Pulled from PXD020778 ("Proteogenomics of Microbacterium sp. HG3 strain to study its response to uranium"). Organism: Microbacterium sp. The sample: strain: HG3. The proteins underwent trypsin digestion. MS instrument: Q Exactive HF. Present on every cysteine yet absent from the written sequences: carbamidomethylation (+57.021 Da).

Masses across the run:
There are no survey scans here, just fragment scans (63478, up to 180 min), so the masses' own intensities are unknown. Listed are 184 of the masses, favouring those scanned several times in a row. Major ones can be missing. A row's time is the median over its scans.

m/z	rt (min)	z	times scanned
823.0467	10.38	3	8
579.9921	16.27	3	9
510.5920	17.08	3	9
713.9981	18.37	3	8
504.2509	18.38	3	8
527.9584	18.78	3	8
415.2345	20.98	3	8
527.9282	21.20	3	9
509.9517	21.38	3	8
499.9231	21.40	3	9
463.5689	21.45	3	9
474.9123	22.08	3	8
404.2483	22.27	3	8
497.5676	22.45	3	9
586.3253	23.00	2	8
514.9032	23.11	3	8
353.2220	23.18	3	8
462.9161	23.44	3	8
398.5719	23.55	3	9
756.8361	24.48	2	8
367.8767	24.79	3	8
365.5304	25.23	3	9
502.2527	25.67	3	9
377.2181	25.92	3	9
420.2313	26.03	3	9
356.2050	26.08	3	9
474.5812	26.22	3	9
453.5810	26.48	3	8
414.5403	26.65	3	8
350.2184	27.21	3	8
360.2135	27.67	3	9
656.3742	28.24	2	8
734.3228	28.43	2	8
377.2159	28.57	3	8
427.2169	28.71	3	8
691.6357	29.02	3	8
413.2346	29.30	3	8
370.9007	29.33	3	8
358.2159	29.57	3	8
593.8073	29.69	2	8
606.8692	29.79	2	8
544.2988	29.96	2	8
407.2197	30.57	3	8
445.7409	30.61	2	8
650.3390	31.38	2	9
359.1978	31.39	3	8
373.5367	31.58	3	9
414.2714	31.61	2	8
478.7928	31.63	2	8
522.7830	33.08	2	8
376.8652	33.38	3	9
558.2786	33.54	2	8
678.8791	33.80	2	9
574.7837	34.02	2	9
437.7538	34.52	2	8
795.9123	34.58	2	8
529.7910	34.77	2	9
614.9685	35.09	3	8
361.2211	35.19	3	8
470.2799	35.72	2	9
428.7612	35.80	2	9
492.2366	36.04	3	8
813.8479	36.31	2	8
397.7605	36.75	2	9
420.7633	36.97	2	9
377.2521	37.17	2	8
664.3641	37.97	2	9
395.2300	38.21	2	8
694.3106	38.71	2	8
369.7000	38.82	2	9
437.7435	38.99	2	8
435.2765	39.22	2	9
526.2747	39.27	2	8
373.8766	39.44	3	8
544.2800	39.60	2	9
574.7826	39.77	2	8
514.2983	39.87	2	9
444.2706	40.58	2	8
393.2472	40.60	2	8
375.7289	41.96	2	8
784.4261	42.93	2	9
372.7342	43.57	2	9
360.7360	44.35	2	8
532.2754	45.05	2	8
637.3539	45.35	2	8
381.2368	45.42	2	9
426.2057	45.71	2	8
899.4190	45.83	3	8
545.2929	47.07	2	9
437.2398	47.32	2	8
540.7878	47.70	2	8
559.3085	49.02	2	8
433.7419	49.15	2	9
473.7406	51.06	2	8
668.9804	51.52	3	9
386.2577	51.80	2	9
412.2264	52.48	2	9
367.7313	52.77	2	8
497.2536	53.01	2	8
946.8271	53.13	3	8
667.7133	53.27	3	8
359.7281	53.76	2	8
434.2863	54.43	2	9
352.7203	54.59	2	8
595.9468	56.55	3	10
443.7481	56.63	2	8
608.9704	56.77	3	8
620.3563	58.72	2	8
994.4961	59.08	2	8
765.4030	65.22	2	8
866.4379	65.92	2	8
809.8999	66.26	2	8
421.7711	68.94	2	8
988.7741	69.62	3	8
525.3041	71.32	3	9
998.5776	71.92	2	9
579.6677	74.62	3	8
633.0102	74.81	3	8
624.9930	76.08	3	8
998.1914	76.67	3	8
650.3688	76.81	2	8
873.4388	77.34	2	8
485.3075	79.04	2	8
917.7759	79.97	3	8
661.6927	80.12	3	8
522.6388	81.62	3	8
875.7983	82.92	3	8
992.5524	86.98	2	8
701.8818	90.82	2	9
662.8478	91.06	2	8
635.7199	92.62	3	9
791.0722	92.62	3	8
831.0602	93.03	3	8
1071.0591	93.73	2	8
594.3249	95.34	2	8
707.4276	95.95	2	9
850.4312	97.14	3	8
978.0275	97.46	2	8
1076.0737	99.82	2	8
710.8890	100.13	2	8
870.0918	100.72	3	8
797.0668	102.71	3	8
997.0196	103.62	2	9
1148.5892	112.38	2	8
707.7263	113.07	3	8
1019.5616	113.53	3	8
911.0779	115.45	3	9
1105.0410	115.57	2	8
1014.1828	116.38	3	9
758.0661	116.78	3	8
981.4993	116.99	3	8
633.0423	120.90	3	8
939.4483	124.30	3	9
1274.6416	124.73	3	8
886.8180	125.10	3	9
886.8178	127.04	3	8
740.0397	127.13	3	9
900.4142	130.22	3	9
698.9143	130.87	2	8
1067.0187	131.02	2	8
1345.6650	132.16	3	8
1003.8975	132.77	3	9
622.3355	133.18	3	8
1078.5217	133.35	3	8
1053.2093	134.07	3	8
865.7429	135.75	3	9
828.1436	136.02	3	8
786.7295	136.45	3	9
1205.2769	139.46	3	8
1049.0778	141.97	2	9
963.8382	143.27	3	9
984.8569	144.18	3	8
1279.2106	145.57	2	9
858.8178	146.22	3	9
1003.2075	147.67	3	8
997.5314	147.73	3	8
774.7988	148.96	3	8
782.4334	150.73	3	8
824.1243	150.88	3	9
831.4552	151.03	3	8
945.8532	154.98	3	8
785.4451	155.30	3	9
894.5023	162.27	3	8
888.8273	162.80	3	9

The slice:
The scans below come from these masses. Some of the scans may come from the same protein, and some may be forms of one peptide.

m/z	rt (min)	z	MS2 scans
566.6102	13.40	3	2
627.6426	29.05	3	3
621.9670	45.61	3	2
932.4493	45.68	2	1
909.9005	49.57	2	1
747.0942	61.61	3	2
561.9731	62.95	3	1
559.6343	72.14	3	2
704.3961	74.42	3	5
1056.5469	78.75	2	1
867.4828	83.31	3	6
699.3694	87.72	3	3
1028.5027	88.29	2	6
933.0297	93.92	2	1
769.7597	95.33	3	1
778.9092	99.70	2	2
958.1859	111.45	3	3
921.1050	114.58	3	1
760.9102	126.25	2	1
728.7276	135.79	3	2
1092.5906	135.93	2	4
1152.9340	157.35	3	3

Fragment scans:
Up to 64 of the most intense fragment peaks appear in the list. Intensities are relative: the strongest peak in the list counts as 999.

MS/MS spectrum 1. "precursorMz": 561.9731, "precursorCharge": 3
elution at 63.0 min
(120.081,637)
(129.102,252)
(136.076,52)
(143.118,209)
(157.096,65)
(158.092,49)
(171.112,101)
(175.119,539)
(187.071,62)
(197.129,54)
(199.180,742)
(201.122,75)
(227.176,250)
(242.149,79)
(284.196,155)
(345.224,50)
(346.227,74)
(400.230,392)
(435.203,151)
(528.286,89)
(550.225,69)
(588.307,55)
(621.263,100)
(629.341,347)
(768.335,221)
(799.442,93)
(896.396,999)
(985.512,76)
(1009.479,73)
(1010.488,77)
Peak assignments: y1 (175.119), y3 (400.230), y4 (528.286), y5 (629.341), y7 (799.442), y9 (985.512), b2 (157.096), y1-NH3 (158.092), a2 (129.102), internal LGA (242.149)
Candidate peptides:
#1 VGSTLGALGEGLTQPQR, fairly high
Probable co-eluting peptide: ILGAFADEMR, charge 2, m/z 561.79; its peaks: b2 (227.176), b3 (284.196), y3 (435.203), y4 (550.225), y5 (621.263), y6 (768.335), y8 (896.396), y9 (1009.479)

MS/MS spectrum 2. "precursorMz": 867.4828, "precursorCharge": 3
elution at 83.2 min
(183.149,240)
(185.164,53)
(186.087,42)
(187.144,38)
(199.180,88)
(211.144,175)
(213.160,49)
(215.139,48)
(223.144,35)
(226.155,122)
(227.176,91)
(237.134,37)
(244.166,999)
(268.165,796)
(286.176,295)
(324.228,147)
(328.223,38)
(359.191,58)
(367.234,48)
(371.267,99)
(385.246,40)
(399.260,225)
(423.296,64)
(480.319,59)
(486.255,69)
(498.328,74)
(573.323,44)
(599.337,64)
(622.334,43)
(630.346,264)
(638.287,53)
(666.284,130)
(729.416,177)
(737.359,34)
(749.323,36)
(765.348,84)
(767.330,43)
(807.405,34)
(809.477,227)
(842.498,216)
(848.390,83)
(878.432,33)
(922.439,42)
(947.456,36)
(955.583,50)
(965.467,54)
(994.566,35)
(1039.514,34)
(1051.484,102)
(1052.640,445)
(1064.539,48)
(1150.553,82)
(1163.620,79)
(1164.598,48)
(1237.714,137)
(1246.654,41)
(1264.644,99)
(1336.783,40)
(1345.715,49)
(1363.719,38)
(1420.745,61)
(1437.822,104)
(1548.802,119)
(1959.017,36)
Peak assignments: y2 (244.166), y3 (359.191), y5 (573.323), y6 (630.346), y7 (729.416), y8 (842.498), y9 (955.583), y10 (1052.640), y12 (1237.714), y13 (1336.783), y14 (1437.822), b3 (286.176), b4 (399.260), b5 (498.328), b10 (1064.539), b12 (1264.644), b13 (1363.719), b14 (1420.745), b15 (1548.802), y2-H2O (226.155), b3-H2O (268.165), b5-H2O (480.319), b12-H2O (1246.654), b13-H2O (1345.715), a4 (371.267), internal PI-CO (183.149), internal LV-CO (185.164), internal GQ (186.087), internal TL-CO (187.144), internal LL-CO (199.180), internal PI (211.144), internal LV (213.160), internal TL (215.139), internal LL (227.176), internal HV (237.134), internal PIL (324.228), internal TLL (328.223), internal PILV (423.296)
Candidate peptides:
#1 ATLLVEDGQHVTVGQPILVGTLDPK, high
Source protein: DNA-directed RNA polymerase subunit beta' (rpoC, A0AAJ5VCT3, Microbacterium maritypicum)

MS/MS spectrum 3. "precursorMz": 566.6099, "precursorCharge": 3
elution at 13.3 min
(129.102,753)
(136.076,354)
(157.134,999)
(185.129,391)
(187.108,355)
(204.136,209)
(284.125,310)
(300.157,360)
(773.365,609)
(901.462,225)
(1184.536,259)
Peak assignments: y2 (204.136), y7 (773.365), y8 (901.462), b2 (185.129), b3 (300.157), y1-H2O (129.102), y2-NH3 (187.108), a2 (157.134), internal PDA (284.125), imm. Y (136.076)
Candidate peptides:
#1 LADVDPDAKPGYDHGK, fairly high

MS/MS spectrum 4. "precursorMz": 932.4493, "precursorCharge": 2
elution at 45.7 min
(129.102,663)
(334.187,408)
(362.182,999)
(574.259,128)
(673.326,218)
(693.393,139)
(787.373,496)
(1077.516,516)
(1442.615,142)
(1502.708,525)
Peak assignments: y6 (693.393), y10 (1077.516), y14 (1502.708), b3 (362.182), b5 (574.259), b6 (673.326), b7 (787.373), b14 (1442.615), y1-H2O (129.102), a3 (334.187)
Candidate peptides:
#1 [Gln->pyro-Glu]-QLHPDVNPGDDAAEKFK, fairly high

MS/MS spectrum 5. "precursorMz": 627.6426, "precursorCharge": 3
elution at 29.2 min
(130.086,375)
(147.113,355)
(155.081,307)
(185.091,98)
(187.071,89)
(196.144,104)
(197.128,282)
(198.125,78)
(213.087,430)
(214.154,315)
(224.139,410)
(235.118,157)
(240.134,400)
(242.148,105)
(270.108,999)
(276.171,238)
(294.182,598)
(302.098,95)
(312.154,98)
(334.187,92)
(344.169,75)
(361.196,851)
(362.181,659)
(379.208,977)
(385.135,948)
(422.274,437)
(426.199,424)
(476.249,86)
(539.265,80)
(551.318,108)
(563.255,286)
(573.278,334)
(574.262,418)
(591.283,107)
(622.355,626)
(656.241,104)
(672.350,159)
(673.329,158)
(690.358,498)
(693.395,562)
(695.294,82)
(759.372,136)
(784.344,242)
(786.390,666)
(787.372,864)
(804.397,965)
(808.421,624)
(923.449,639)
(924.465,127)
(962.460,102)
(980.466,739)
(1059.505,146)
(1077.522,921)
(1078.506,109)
Against scan 4, this peptide measures about 17.02 Da heavier. Shared peaks include that scan's y6 and y10. Shifted by that mass: that scan's b3 to 379.208, b5 to 591.283, b6 to 690.358, b7 to 804.397.
Peak assignments: y1 (147.113), y2 (294.182), y3 (422.274), y4 (551.318), y5 (622.355), y6 (693.395), y7 (808.421), y8 (923.449), y9 (980.466), y10 (1077.522), y10^2 (539.265), b2 (242.148), b3 (379.208), b5 (591.283), b6 (690.358), b7 (804.397), y1-NH3 (130.086), y2-H2O (276.171), y9-H2O (962.460), y10-H2O (1059.505), b2-H2O (224.139), b3-H2O (361.196), b3-NH3 (362.181), b5-H2O (573.278), b5-NH3 (574.262), b6-H2O (672.350), b6-NH3 (673.329), b7-H2O (786.390), b7-NH3 (787.372), a2 (214.154), internal PG (155.081), internal PD-CO (185.091), internal DA (187.071), internal PD (213.087), internal HP (235.118), internal PGD (270.108), internal DDA (302.098), internal PDV (312.154), internal PGDD (385.135), internal PDVN (426.199), internal AEKF (476.249)
Candidate peptides:
#1 QLHPDVNPGDDAAEKFK, high

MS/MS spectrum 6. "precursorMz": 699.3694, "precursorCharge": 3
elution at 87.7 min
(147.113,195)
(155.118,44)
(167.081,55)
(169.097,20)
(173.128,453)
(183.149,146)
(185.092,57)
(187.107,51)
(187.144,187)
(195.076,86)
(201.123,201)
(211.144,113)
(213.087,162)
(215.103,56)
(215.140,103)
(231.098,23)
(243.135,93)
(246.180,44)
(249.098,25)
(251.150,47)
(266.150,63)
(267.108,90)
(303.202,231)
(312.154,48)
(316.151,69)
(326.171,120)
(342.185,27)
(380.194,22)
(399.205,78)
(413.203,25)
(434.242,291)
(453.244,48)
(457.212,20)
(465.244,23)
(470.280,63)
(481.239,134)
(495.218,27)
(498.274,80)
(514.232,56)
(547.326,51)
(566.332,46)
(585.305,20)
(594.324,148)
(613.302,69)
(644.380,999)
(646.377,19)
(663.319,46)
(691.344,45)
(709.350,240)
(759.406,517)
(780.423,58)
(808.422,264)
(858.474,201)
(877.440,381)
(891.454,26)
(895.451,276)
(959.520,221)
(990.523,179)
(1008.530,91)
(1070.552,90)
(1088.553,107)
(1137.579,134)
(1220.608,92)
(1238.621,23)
Peak assignments: y1 (147.113), y2 (246.180), y3 (303.202), y4 (434.242), y5 (547.326), y6 (644.380), y7 (759.406), y8 (858.474), y9 (959.520), b2 (215.140), b4 (481.239), b5 (594.324), b6 (709.350), b7 (808.422), b8 (895.451), b9 (1008.530), b10 (1137.579), b11 (1238.621), y10-H2O (1070.552), b3-H2O (326.171), b6-H2O (691.344), b8-H2O (877.440), b9-H2O (990.523), b11-H2O (1220.608), a2 (187.144), a4 (453.244), a5 (566.332), a7 (780.423), internal VS-H2O (169.097), internal SL-CO (173.128), internal PI-CO (183.149), internal DP-CO (185.092), internal VS (187.107), internal SL (201.123), internal PI (211.144), internal DP (213.087), internal DV (215.103), internal ET (231.098), internal LE (243.135), internal EH-H2O (249.098), internal HL (251.150), internal EH (267.108), internal VDP (312.154), internal TVD (316.151), internal PIM (342.185), internal LEH (380.194), internal PIMG (399.205), internal TVDP (413.203), internal DPIM (457.212), internal HLDV (465.244), internal EHLD (495.218), internal PIMGV (498.274)
Candidate peptides:
#1 TLEHLDVSLETVDPIMGVK, high

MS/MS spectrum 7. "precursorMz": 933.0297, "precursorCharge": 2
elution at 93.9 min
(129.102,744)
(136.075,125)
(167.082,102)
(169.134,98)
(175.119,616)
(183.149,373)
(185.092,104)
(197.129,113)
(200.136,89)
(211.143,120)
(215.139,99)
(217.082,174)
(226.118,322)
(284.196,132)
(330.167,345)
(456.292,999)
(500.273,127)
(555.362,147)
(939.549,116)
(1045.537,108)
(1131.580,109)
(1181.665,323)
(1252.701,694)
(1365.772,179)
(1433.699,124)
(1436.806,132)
Peak assignments: y1 (175.119), y4 (456.292), y5 (555.362), y11 (1181.665), y12 (1252.701), y13 (1365.772), b2 (217.082), b3 (330.167), b5 (500.273), internal VP-CO (169.134), internal PL-CO (183.149), internal VP (197.129), internal PL (211.143), internal LVA (284.196)
Candidate peptides:
#1 SELVALAQNGDLVVPLAR, high

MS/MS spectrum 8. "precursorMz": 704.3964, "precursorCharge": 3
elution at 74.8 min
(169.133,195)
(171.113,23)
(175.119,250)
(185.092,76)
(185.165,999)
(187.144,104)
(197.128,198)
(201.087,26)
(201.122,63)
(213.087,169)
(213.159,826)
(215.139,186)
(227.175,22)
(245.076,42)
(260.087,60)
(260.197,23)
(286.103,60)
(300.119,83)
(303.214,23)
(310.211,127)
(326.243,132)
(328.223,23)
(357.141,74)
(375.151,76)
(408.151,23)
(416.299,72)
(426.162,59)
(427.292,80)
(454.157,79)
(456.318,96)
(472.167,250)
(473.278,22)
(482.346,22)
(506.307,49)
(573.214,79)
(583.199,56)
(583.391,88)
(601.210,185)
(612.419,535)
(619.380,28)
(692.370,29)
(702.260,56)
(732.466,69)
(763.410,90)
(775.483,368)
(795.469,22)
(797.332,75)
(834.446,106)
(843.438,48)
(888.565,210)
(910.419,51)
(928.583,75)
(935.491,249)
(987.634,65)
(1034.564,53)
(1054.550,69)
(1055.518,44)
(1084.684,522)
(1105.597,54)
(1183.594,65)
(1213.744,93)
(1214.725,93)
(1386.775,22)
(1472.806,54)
Peak assignments: y1 (175.119), y2 (303.214), y3 (416.299), y5 (612.419), y6 (775.483), y7 (888.565), y8 (987.634), y9 (1084.684), y13 (1472.806), b2 (213.159), b3 (326.243), b4 (427.292), a2 (185.165), internal PV-CO (169.133), internal PD-CO (185.092), internal LT-CO (187.144), internal PV (197.128), internal PD (213.087), internal LT (215.139), internal IL (227.175), internal DE (245.076), internal DSG (260.087), internal PDS (300.119), internal PVI (310.211), internal ILT (328.223), internal PDSG (357.141), internal PDSGD (472.167), internal PVIY (473.278), internal PDSGDE (601.210)
Candidate peptides:
#1 VILTPDSGDEPVIYPVLKR, high
Source protein: DNA-directed RNA polymerase subunit beta' (rpoC, A0AAJ5VCT3, Microbacterium maritypicum)

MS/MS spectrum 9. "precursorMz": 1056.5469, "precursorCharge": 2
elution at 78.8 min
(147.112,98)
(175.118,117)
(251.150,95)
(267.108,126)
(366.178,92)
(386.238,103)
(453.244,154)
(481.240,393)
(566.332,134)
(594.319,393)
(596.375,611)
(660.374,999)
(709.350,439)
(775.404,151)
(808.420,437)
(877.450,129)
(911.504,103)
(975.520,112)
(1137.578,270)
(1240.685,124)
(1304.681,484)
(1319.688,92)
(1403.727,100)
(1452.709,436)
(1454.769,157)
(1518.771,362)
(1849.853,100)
Relative to scan 6, this peptide measures about 15.99 Da heavier. The peaks in common include scan 6's b4, b5, b6, b7, b10 and y1. Moved by the same mass: that scan's y6 to 660.374, y7 to 775.404, y9 to 975.520.
Peak assignments: y1 (147.112), y6 (660.374), y7 (775.404), y9 (975.520), y12 (1304.681), y14 (1518.771), b4 (481.240), b5 (594.319), b6 (709.350), b7 (808.420), b10 (1137.578), b13 (1452.709), y4-CH4SO (386.238), y6-CH4SO (596.375), y14-CH4SO (1454.769), b12-H2O (1319.688), a4 (453.244), a5 (566.332), internal HL (251.150), internal EH (267.108), internal HLD (366.178)
Candidate peptides:
#1 TLEHLDVSLETVDPIM[Oxidation]GVK, fairly high

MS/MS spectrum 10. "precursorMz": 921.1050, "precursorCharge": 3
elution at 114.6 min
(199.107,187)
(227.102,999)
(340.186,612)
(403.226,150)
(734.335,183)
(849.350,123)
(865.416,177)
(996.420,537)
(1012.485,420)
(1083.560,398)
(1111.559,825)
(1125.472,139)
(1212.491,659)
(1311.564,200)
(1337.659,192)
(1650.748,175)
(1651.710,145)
Peak assignments: y3 (403.226), y6 (734.335), y7 (849.350), y8 (996.420), y9 (1125.472), y10 (1212.491), y11 (1311.564), y14 (1650.748), b5^2 (340.186), b7 (865.416), b8 (1012.485), b9 (1111.559), b11 (1337.659), a9 (1083.560), internal PE-CO (199.107), internal PE (227.102)
Candidate peptides:
#1 FREVFEGFVPEIVSEFDESDVER, high

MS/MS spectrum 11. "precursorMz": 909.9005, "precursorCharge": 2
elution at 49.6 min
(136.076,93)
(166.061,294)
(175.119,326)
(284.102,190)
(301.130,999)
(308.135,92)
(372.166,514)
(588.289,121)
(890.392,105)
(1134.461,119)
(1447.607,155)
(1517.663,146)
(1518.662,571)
Peak assignments: y1 (175.119), y4 (588.289), y12 (1517.663), b2 (301.130), b3 (372.166), imm. Y (136.076), y12 iso1 (1518.662)
Candidate peptides:
#1 YHAAEIEDWDEFHR selected as M+1, fairly high

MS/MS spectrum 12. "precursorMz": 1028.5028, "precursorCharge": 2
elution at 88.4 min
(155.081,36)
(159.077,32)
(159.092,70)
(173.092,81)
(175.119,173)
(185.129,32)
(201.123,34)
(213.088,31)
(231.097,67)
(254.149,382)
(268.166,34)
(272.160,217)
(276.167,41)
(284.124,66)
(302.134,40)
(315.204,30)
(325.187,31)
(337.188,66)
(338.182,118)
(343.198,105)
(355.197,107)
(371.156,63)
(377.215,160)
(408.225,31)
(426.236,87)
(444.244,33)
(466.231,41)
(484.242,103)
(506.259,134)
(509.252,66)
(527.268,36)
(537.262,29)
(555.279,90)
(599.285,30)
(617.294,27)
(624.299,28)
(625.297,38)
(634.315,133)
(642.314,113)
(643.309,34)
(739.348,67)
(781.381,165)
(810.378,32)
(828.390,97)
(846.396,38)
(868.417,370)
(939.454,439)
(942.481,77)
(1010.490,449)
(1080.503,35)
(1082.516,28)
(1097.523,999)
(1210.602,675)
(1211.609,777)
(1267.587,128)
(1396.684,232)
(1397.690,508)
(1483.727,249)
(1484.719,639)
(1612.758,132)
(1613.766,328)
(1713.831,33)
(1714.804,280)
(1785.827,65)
Peak assignments: y1 (175.119), y2 (276.167), y3 (377.215), y4 (506.259), y5 (634.315), y6 (781.381), y7 (868.417), y8 (939.454), y9 (1010.490), y10 (1097.523), y11 (1210.602), y12 (1396.684), y13 (1483.727), y14 (1612.758), b2 (159.077), b3 (272.160), b4 (343.198), b5 (444.244), b8 (846.396), y5-NH3 (617.294), y10-NH3 (1080.503), b3-H2O (254.149), b4-H2O (325.187), b5-H2O (426.236), b6-H2O (555.279), b7-H2O (642.314), b8-H2O (828.390), a4 (315.204), internal AT-H2O (155.081), internal AT (173.092), internal LA (185.129), internal SL (201.123), internal TE-H2O (213.088), internal TE (231.097), internal ATE-H2O (284.124), internal ATE (302.134), imm. W (159.092), y11 iso1 (1211.609)
Candidate peptides:
#1 ASLATESWLSAASFQETTR, high
Source protein: DNA-directed RNA polymerase subunit beta' (rpoC, A0AAJ5VCT3, Microbacterium maritypicum)

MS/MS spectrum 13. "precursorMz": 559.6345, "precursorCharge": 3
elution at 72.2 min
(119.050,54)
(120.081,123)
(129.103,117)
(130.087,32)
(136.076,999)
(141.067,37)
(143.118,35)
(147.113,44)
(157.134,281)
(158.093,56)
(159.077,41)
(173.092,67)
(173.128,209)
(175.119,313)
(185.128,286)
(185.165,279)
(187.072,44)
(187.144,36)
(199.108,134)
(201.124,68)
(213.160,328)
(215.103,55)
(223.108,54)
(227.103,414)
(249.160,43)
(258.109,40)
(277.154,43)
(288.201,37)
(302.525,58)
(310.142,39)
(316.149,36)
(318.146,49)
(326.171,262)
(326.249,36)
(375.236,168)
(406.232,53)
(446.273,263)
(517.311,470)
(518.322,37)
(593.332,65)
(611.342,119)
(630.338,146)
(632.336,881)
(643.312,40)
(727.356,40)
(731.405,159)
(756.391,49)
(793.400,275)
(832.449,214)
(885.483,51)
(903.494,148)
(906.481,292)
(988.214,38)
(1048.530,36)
Peak assignments: y1 (175.119), y2 (288.201), y3 (375.236), y4 (446.273), y5 (517.311), y6 (632.336), y7 (731.405), y8 (832.449), y9 (903.494), b2 (185.128), b6 (611.342), y1-NH3 (158.093), y9-H2O (885.483), b6-H2O (593.332), b7-H2O (756.391), a2 (157.134), internal AS-H2O (141.067), internal AS (159.077), internal AT (173.092), internal TV-CO (173.128), internal DA (187.072), internal TP (199.108), internal TV (201.124), internal VD (215.103), internal PE (227.103), internal DAA (258.109), internal TVD (316.149), internal PEV (326.171), imm. Y (136.076)
Candidate peptides:
#1 LATPEVYATVDAASLR, high

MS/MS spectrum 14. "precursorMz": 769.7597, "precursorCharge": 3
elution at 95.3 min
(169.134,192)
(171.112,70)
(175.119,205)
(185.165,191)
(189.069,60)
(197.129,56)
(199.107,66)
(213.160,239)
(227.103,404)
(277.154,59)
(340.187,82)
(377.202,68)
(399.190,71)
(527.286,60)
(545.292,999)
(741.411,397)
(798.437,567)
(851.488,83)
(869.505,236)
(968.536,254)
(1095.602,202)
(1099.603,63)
Peak assignments: y3 (377.202), y5 (545.292), y7 (741.411), y8 (798.437), y10 (968.536), b2 (213.160), b10 (869.505), b12 (1095.602), y5-H2O (527.286), b10-H2O (851.488), a2 (185.165), internal PV-CO (169.134), internal GL (171.112), internal MG (189.069), internal PV (197.129), internal PE-CO (199.107), internal PE (227.103), internal PEI (340.187), internal PATE (399.190)
Candidate peptides:
#1 IVVGTSAGLAPEIMGLGPVPATEK, fairly high

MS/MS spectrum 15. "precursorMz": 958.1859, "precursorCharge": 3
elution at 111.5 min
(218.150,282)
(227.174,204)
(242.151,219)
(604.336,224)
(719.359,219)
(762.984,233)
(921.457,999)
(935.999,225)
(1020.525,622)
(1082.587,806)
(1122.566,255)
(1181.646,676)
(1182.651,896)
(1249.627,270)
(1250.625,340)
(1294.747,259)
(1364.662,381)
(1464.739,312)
Peak assignments: nothing assigned
Candidate peptides: none found
Some peaks fit a peptide that may have been co-isolated: AAQGEKIELAAVLLVDGATVTTDADSLAK, charge 3, m/z 957.52; its peaks: y2 (218.150), y7 (719.359), y9 (921.457), y10 (1020.525), b11 (1082.587), b12 (1181.646), y13 (1249.627), y14 (1364.662)

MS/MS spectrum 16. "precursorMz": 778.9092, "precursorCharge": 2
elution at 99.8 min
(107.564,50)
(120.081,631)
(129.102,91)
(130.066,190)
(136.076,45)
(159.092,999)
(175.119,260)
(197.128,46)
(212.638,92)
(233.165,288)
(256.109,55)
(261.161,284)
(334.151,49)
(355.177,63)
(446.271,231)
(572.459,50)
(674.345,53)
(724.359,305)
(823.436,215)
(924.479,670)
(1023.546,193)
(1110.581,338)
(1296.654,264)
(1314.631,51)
Peak assignments: y1 (175.119), y4 (446.271), y6 (724.359), y7 (823.436), y8 (924.479), y9 (1023.546), y10 (1110.581), y11 (1296.654), b2 (261.161), a2 (233.165), imm. F (120.081), imm. Y (136.076), imm. W (159.092)
Candidate peptides:
#1 LFWSVTVYDAVTR, high

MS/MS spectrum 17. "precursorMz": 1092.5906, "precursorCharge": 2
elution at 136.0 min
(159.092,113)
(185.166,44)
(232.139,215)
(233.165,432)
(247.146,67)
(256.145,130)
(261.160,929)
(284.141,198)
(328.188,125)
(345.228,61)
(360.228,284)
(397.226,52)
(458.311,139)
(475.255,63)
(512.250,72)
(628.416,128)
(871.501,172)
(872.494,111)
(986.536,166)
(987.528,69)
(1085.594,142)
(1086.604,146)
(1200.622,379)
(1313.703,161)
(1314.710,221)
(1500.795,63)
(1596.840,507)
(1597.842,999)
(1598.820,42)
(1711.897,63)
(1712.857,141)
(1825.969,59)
Peak assignments: y2 (232.139), y3 (345.228), y4 (458.311), y6 (628.416), y8 (871.501), y9 (986.536), y10 (1085.594), y11 (1200.622), y14 (1596.840), y15 (1711.897), b2 (261.160), b3 (360.228), b11 (1313.703), a2 (233.165), internal FV (247.146), internal PW-CO (256.145), internal PW (284.141), internal VLD (328.188), internal PWL (397.226), internal FVLD (475.255), internal LDPW (512.250), imm. W (159.092), y10 iso1 (1086.604), b11 iso1 (1314.710)
Candidate peptides:
#1 LFVLDPWLDVDQDAVLLGR, high

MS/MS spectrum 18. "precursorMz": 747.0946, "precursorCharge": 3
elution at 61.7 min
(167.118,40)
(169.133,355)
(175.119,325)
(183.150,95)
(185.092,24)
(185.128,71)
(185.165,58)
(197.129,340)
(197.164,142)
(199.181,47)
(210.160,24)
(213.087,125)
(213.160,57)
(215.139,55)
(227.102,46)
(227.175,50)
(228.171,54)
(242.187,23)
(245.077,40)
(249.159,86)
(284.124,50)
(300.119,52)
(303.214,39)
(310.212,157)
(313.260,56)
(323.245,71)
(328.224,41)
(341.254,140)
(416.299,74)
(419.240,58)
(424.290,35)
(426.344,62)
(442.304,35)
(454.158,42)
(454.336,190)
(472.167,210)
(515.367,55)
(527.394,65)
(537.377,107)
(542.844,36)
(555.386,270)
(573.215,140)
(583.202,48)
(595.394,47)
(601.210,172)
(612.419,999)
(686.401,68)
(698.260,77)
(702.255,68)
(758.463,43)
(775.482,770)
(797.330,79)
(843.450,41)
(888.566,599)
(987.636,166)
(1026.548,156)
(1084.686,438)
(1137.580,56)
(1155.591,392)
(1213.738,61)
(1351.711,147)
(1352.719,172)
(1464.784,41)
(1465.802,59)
Relative to scan 8, this peptide measures about 128.09 Da heavier. The peaks in common include scan 8's y1, y2, y3, y5, y6, y7, y8 and y9. Moved by the same mass: that scan's b2 to 341.254 (b3 here), b3 to 454.336 (b4 here), b4 to 555.386 (b5 here).
Peak assignments: y1 (175.119), y2 (303.214), y3 (416.299), y4 (515.367), y5 (612.419), y6 (775.482), y7 (888.566), y8 (987.636), y9 (1084.686), y9^2 (542.844), y10 (1213.738), b2 (228.171), b3 (341.254), b4 (454.336), b5 (555.386), b10 (1026.548), b11 (1155.591), b13 (1351.711), b14 (1464.784), y5-NH3 (595.394), y6-NH3 (758.463), b2-H2O (210.160), b3-H2O (323.245), b5-H2O (537.377), b8-NH3^2 (419.240), b11-H2O (1137.580), a3 (313.260), a4 (426.344), a5 (527.394), internal PV-CO (169.133), internal PD-CO (185.092), internal VI-CO (185.165), internal PV (197.129), internal IL-CO (199.181), internal PD (213.087), internal VI (213.160), internal LT (215.139), internal EP (227.102), internal IL (227.175), internal LK (242.187), internal DE (245.077), internal PDS (300.119), internal PVI (310.212), internal ILT (328.224), internal PDSGD (472.167), internal PDSGDE (601.210), b13 iso1 (1352.719)
Candidate peptides:
#1 KVILTPDSGDEPVIYPVLKR, high
Source protein: DNA-directed RNA polymerase subunit beta' (rpoC, A0AAJ5VCT3, Microbacterium maritypicum)

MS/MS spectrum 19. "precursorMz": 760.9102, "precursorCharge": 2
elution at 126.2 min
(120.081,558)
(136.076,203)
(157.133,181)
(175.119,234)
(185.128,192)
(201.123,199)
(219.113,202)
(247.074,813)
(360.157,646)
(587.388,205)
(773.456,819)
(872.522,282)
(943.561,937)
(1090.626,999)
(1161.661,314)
Peak assignments: y1 (175.119), y5 (587.388), y7 (773.456), y8 (872.522), y9 (943.561), y10 (1090.626), y11 (1161.661), b2 (247.074), b3 (360.157), internal LA-CO (157.133), internal LA (185.128), internal AF (219.113), imm. F (120.081)
Candidate peptides:
#1 MDLAFAVADLIVSR, high

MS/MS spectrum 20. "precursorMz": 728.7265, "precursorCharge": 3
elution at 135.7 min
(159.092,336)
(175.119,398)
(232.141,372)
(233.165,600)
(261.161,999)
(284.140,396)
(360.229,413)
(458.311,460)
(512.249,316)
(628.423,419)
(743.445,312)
The same neutral mass as scan 17, in a different charge state and at about the same time. The peaks in common include that scan's b2, b3, y2, y4 and y6.
Peak assignments: y1 (175.119), y2 (232.141), y4 (458.311), y6 (628.423), y7 (743.445), b2 (261.161), b3 (360.229), a2 (233.165), internal PW (284.140), internal LDPW (512.249), imm. W (159.092)
Candidate peptides:
#1 LFVLDPWLDVDQDAVLLGR, fairly high

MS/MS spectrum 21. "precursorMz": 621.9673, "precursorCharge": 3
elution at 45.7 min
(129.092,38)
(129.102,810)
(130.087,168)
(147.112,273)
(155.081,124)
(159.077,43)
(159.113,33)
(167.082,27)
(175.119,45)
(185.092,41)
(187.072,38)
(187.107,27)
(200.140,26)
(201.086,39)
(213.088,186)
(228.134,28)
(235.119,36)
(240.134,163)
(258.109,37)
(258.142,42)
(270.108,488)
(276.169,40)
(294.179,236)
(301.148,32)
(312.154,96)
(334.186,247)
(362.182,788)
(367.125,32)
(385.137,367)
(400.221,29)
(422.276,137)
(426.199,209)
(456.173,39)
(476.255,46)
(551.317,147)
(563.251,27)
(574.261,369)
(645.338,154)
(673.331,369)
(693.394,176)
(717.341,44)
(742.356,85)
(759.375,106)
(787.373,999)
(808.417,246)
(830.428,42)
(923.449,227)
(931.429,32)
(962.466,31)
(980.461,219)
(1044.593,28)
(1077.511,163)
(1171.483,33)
The same neutral mass as scan 4, at another charge and at about the same time. Shared peaks include scan 4's b3, b5, b6, b7, y6 and y10.
Peak assignments: y1 (147.112), y2 (294.179), y3 (422.276), y4 (551.317), y6 (693.394), y7 (808.417), y8 (923.449), y9 (980.461), y10 (1077.511), b3 (362.182), b5 (574.261), b6 (673.331), b7 (787.373), b11 (1171.483), y1-H2O (129.102), y1-NH3 (130.087), y2-H2O (276.169), y9-H2O (962.466), a3 (334.186), a6 (645.338), a7 (759.375), internal PG (155.081), internal DA-CO (159.077), internal PD-CO (185.092), internal DA (187.072), internal AE (201.086), internal PD (213.088), internal HP (235.119), internal EK-H2O (240.134), internal DAA (258.109), internal EK (258.142), internal PGD (270.108), internal PDV (312.154), internal PGDD (385.137), internal AAEK (400.221), internal PDVN (426.199), internal PGDDA (456.173)
Candidate peptides:
#1 [Gln->pyro-Glu]-QLHPDVNPGDDAAEKFK, high

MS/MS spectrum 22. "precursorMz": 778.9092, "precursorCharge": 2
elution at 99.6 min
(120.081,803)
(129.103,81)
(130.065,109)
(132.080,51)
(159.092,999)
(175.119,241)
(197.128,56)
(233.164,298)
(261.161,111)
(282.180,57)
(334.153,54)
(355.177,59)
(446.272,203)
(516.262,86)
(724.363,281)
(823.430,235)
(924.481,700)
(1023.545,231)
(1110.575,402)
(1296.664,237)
The same precursor as scan 16 and at about the same time. Recurring here: scan 16's y1, y4, y6, y7, y8, y9, y10 and y11.
Peak assignments: y1 (175.119), y4 (446.272), y6 (724.363), y7 (823.430), y8 (924.481), y9 (1023.545), y10 (1110.575), y11 (1296.664), b2 (261.161), b4-H2O (516.262), a2 (233.164), internal FW (334.153), imm. F (120.081), imm. W (159.092)
Candidate peptides:
#1 LFWSVTVYDAVTR, high

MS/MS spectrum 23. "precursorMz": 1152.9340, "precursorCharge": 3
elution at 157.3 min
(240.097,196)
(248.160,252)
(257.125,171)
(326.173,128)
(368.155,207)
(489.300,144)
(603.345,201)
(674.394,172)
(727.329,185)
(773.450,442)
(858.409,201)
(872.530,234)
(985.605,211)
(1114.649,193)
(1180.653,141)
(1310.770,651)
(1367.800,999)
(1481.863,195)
Peak assignments: y2 (248.160), y5 (489.300), y6 (603.345), y7 (674.394), y8 (773.450), y9 (872.530), y10 (985.605), y11 (1114.649), y13 (1310.770), y14 (1367.800), b9 (858.409), b8-H2O (727.329), internal QQ (257.125), internal PVE (326.173)
Candidate peptides:
#1 ADVTDATALDAAFTEVEQQLGPVEIVVANAGITK, fairly high

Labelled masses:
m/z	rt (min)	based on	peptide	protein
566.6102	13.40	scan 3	LADVDPDAKPGYDHGK	-
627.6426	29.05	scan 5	QLHPDVNPGDDAAEKFK	-
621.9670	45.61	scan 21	[Gln->pyro-Glu]-QLHPDVNPGDDAAEKFK	-
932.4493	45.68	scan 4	[Gln->pyro-Glu]-QLHPDVNPGDDAAEKFK	-
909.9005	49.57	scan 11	YHAAEIEDWDEFHR selected as M+1	-
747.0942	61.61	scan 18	KVILTPDSGDEPVIYPVLKR	rpoC
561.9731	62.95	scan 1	VGSTLGALGEGLTQPQR	-
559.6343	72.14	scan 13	LATPEVYATVDAASLR	-
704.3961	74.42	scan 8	VILTPDSGDEPVIYPVLKR	rpoC
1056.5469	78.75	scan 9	TLEHLDVSLETVDPIM[Oxidation]GVK	-
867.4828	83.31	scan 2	ATLLVEDGQHVTVGQPILVGTLDPK	rpoC
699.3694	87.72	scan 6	TLEHLDVSLETVDPIMGVK	-
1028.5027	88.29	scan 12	ASLATESWLSAASFQETTR	rpoC
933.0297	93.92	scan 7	SELVALAQNGDLVVPLAR	-
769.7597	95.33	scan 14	IVVGTSAGLAPEIMGLGPVPATEK	-
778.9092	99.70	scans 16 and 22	LFWSVTVYDAVTR	-
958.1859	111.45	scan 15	not assigned	-
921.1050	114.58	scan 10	FREVFEGFVPEIVSEFDESDVER	-
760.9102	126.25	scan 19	MDLAFAVADLIVSR	-
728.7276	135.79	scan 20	LFVLDPWLDVDQDAVLLGR	-
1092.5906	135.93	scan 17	LFVLDPWLDVDQDAVLLGR	-
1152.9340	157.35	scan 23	ADVTDATALDAAFTEVEQQLGPVEIVVANAGITK	-

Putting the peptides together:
- Scans 2, 8, 12 and 18: 4 peptides of DNA-directed RNA polymerase subunit beta' (rpoC, A0AAJ5VCT3, Microbacterium maritypicum). These scans cover residues 1048-1092 and 1186-1204 of its 1291 residues.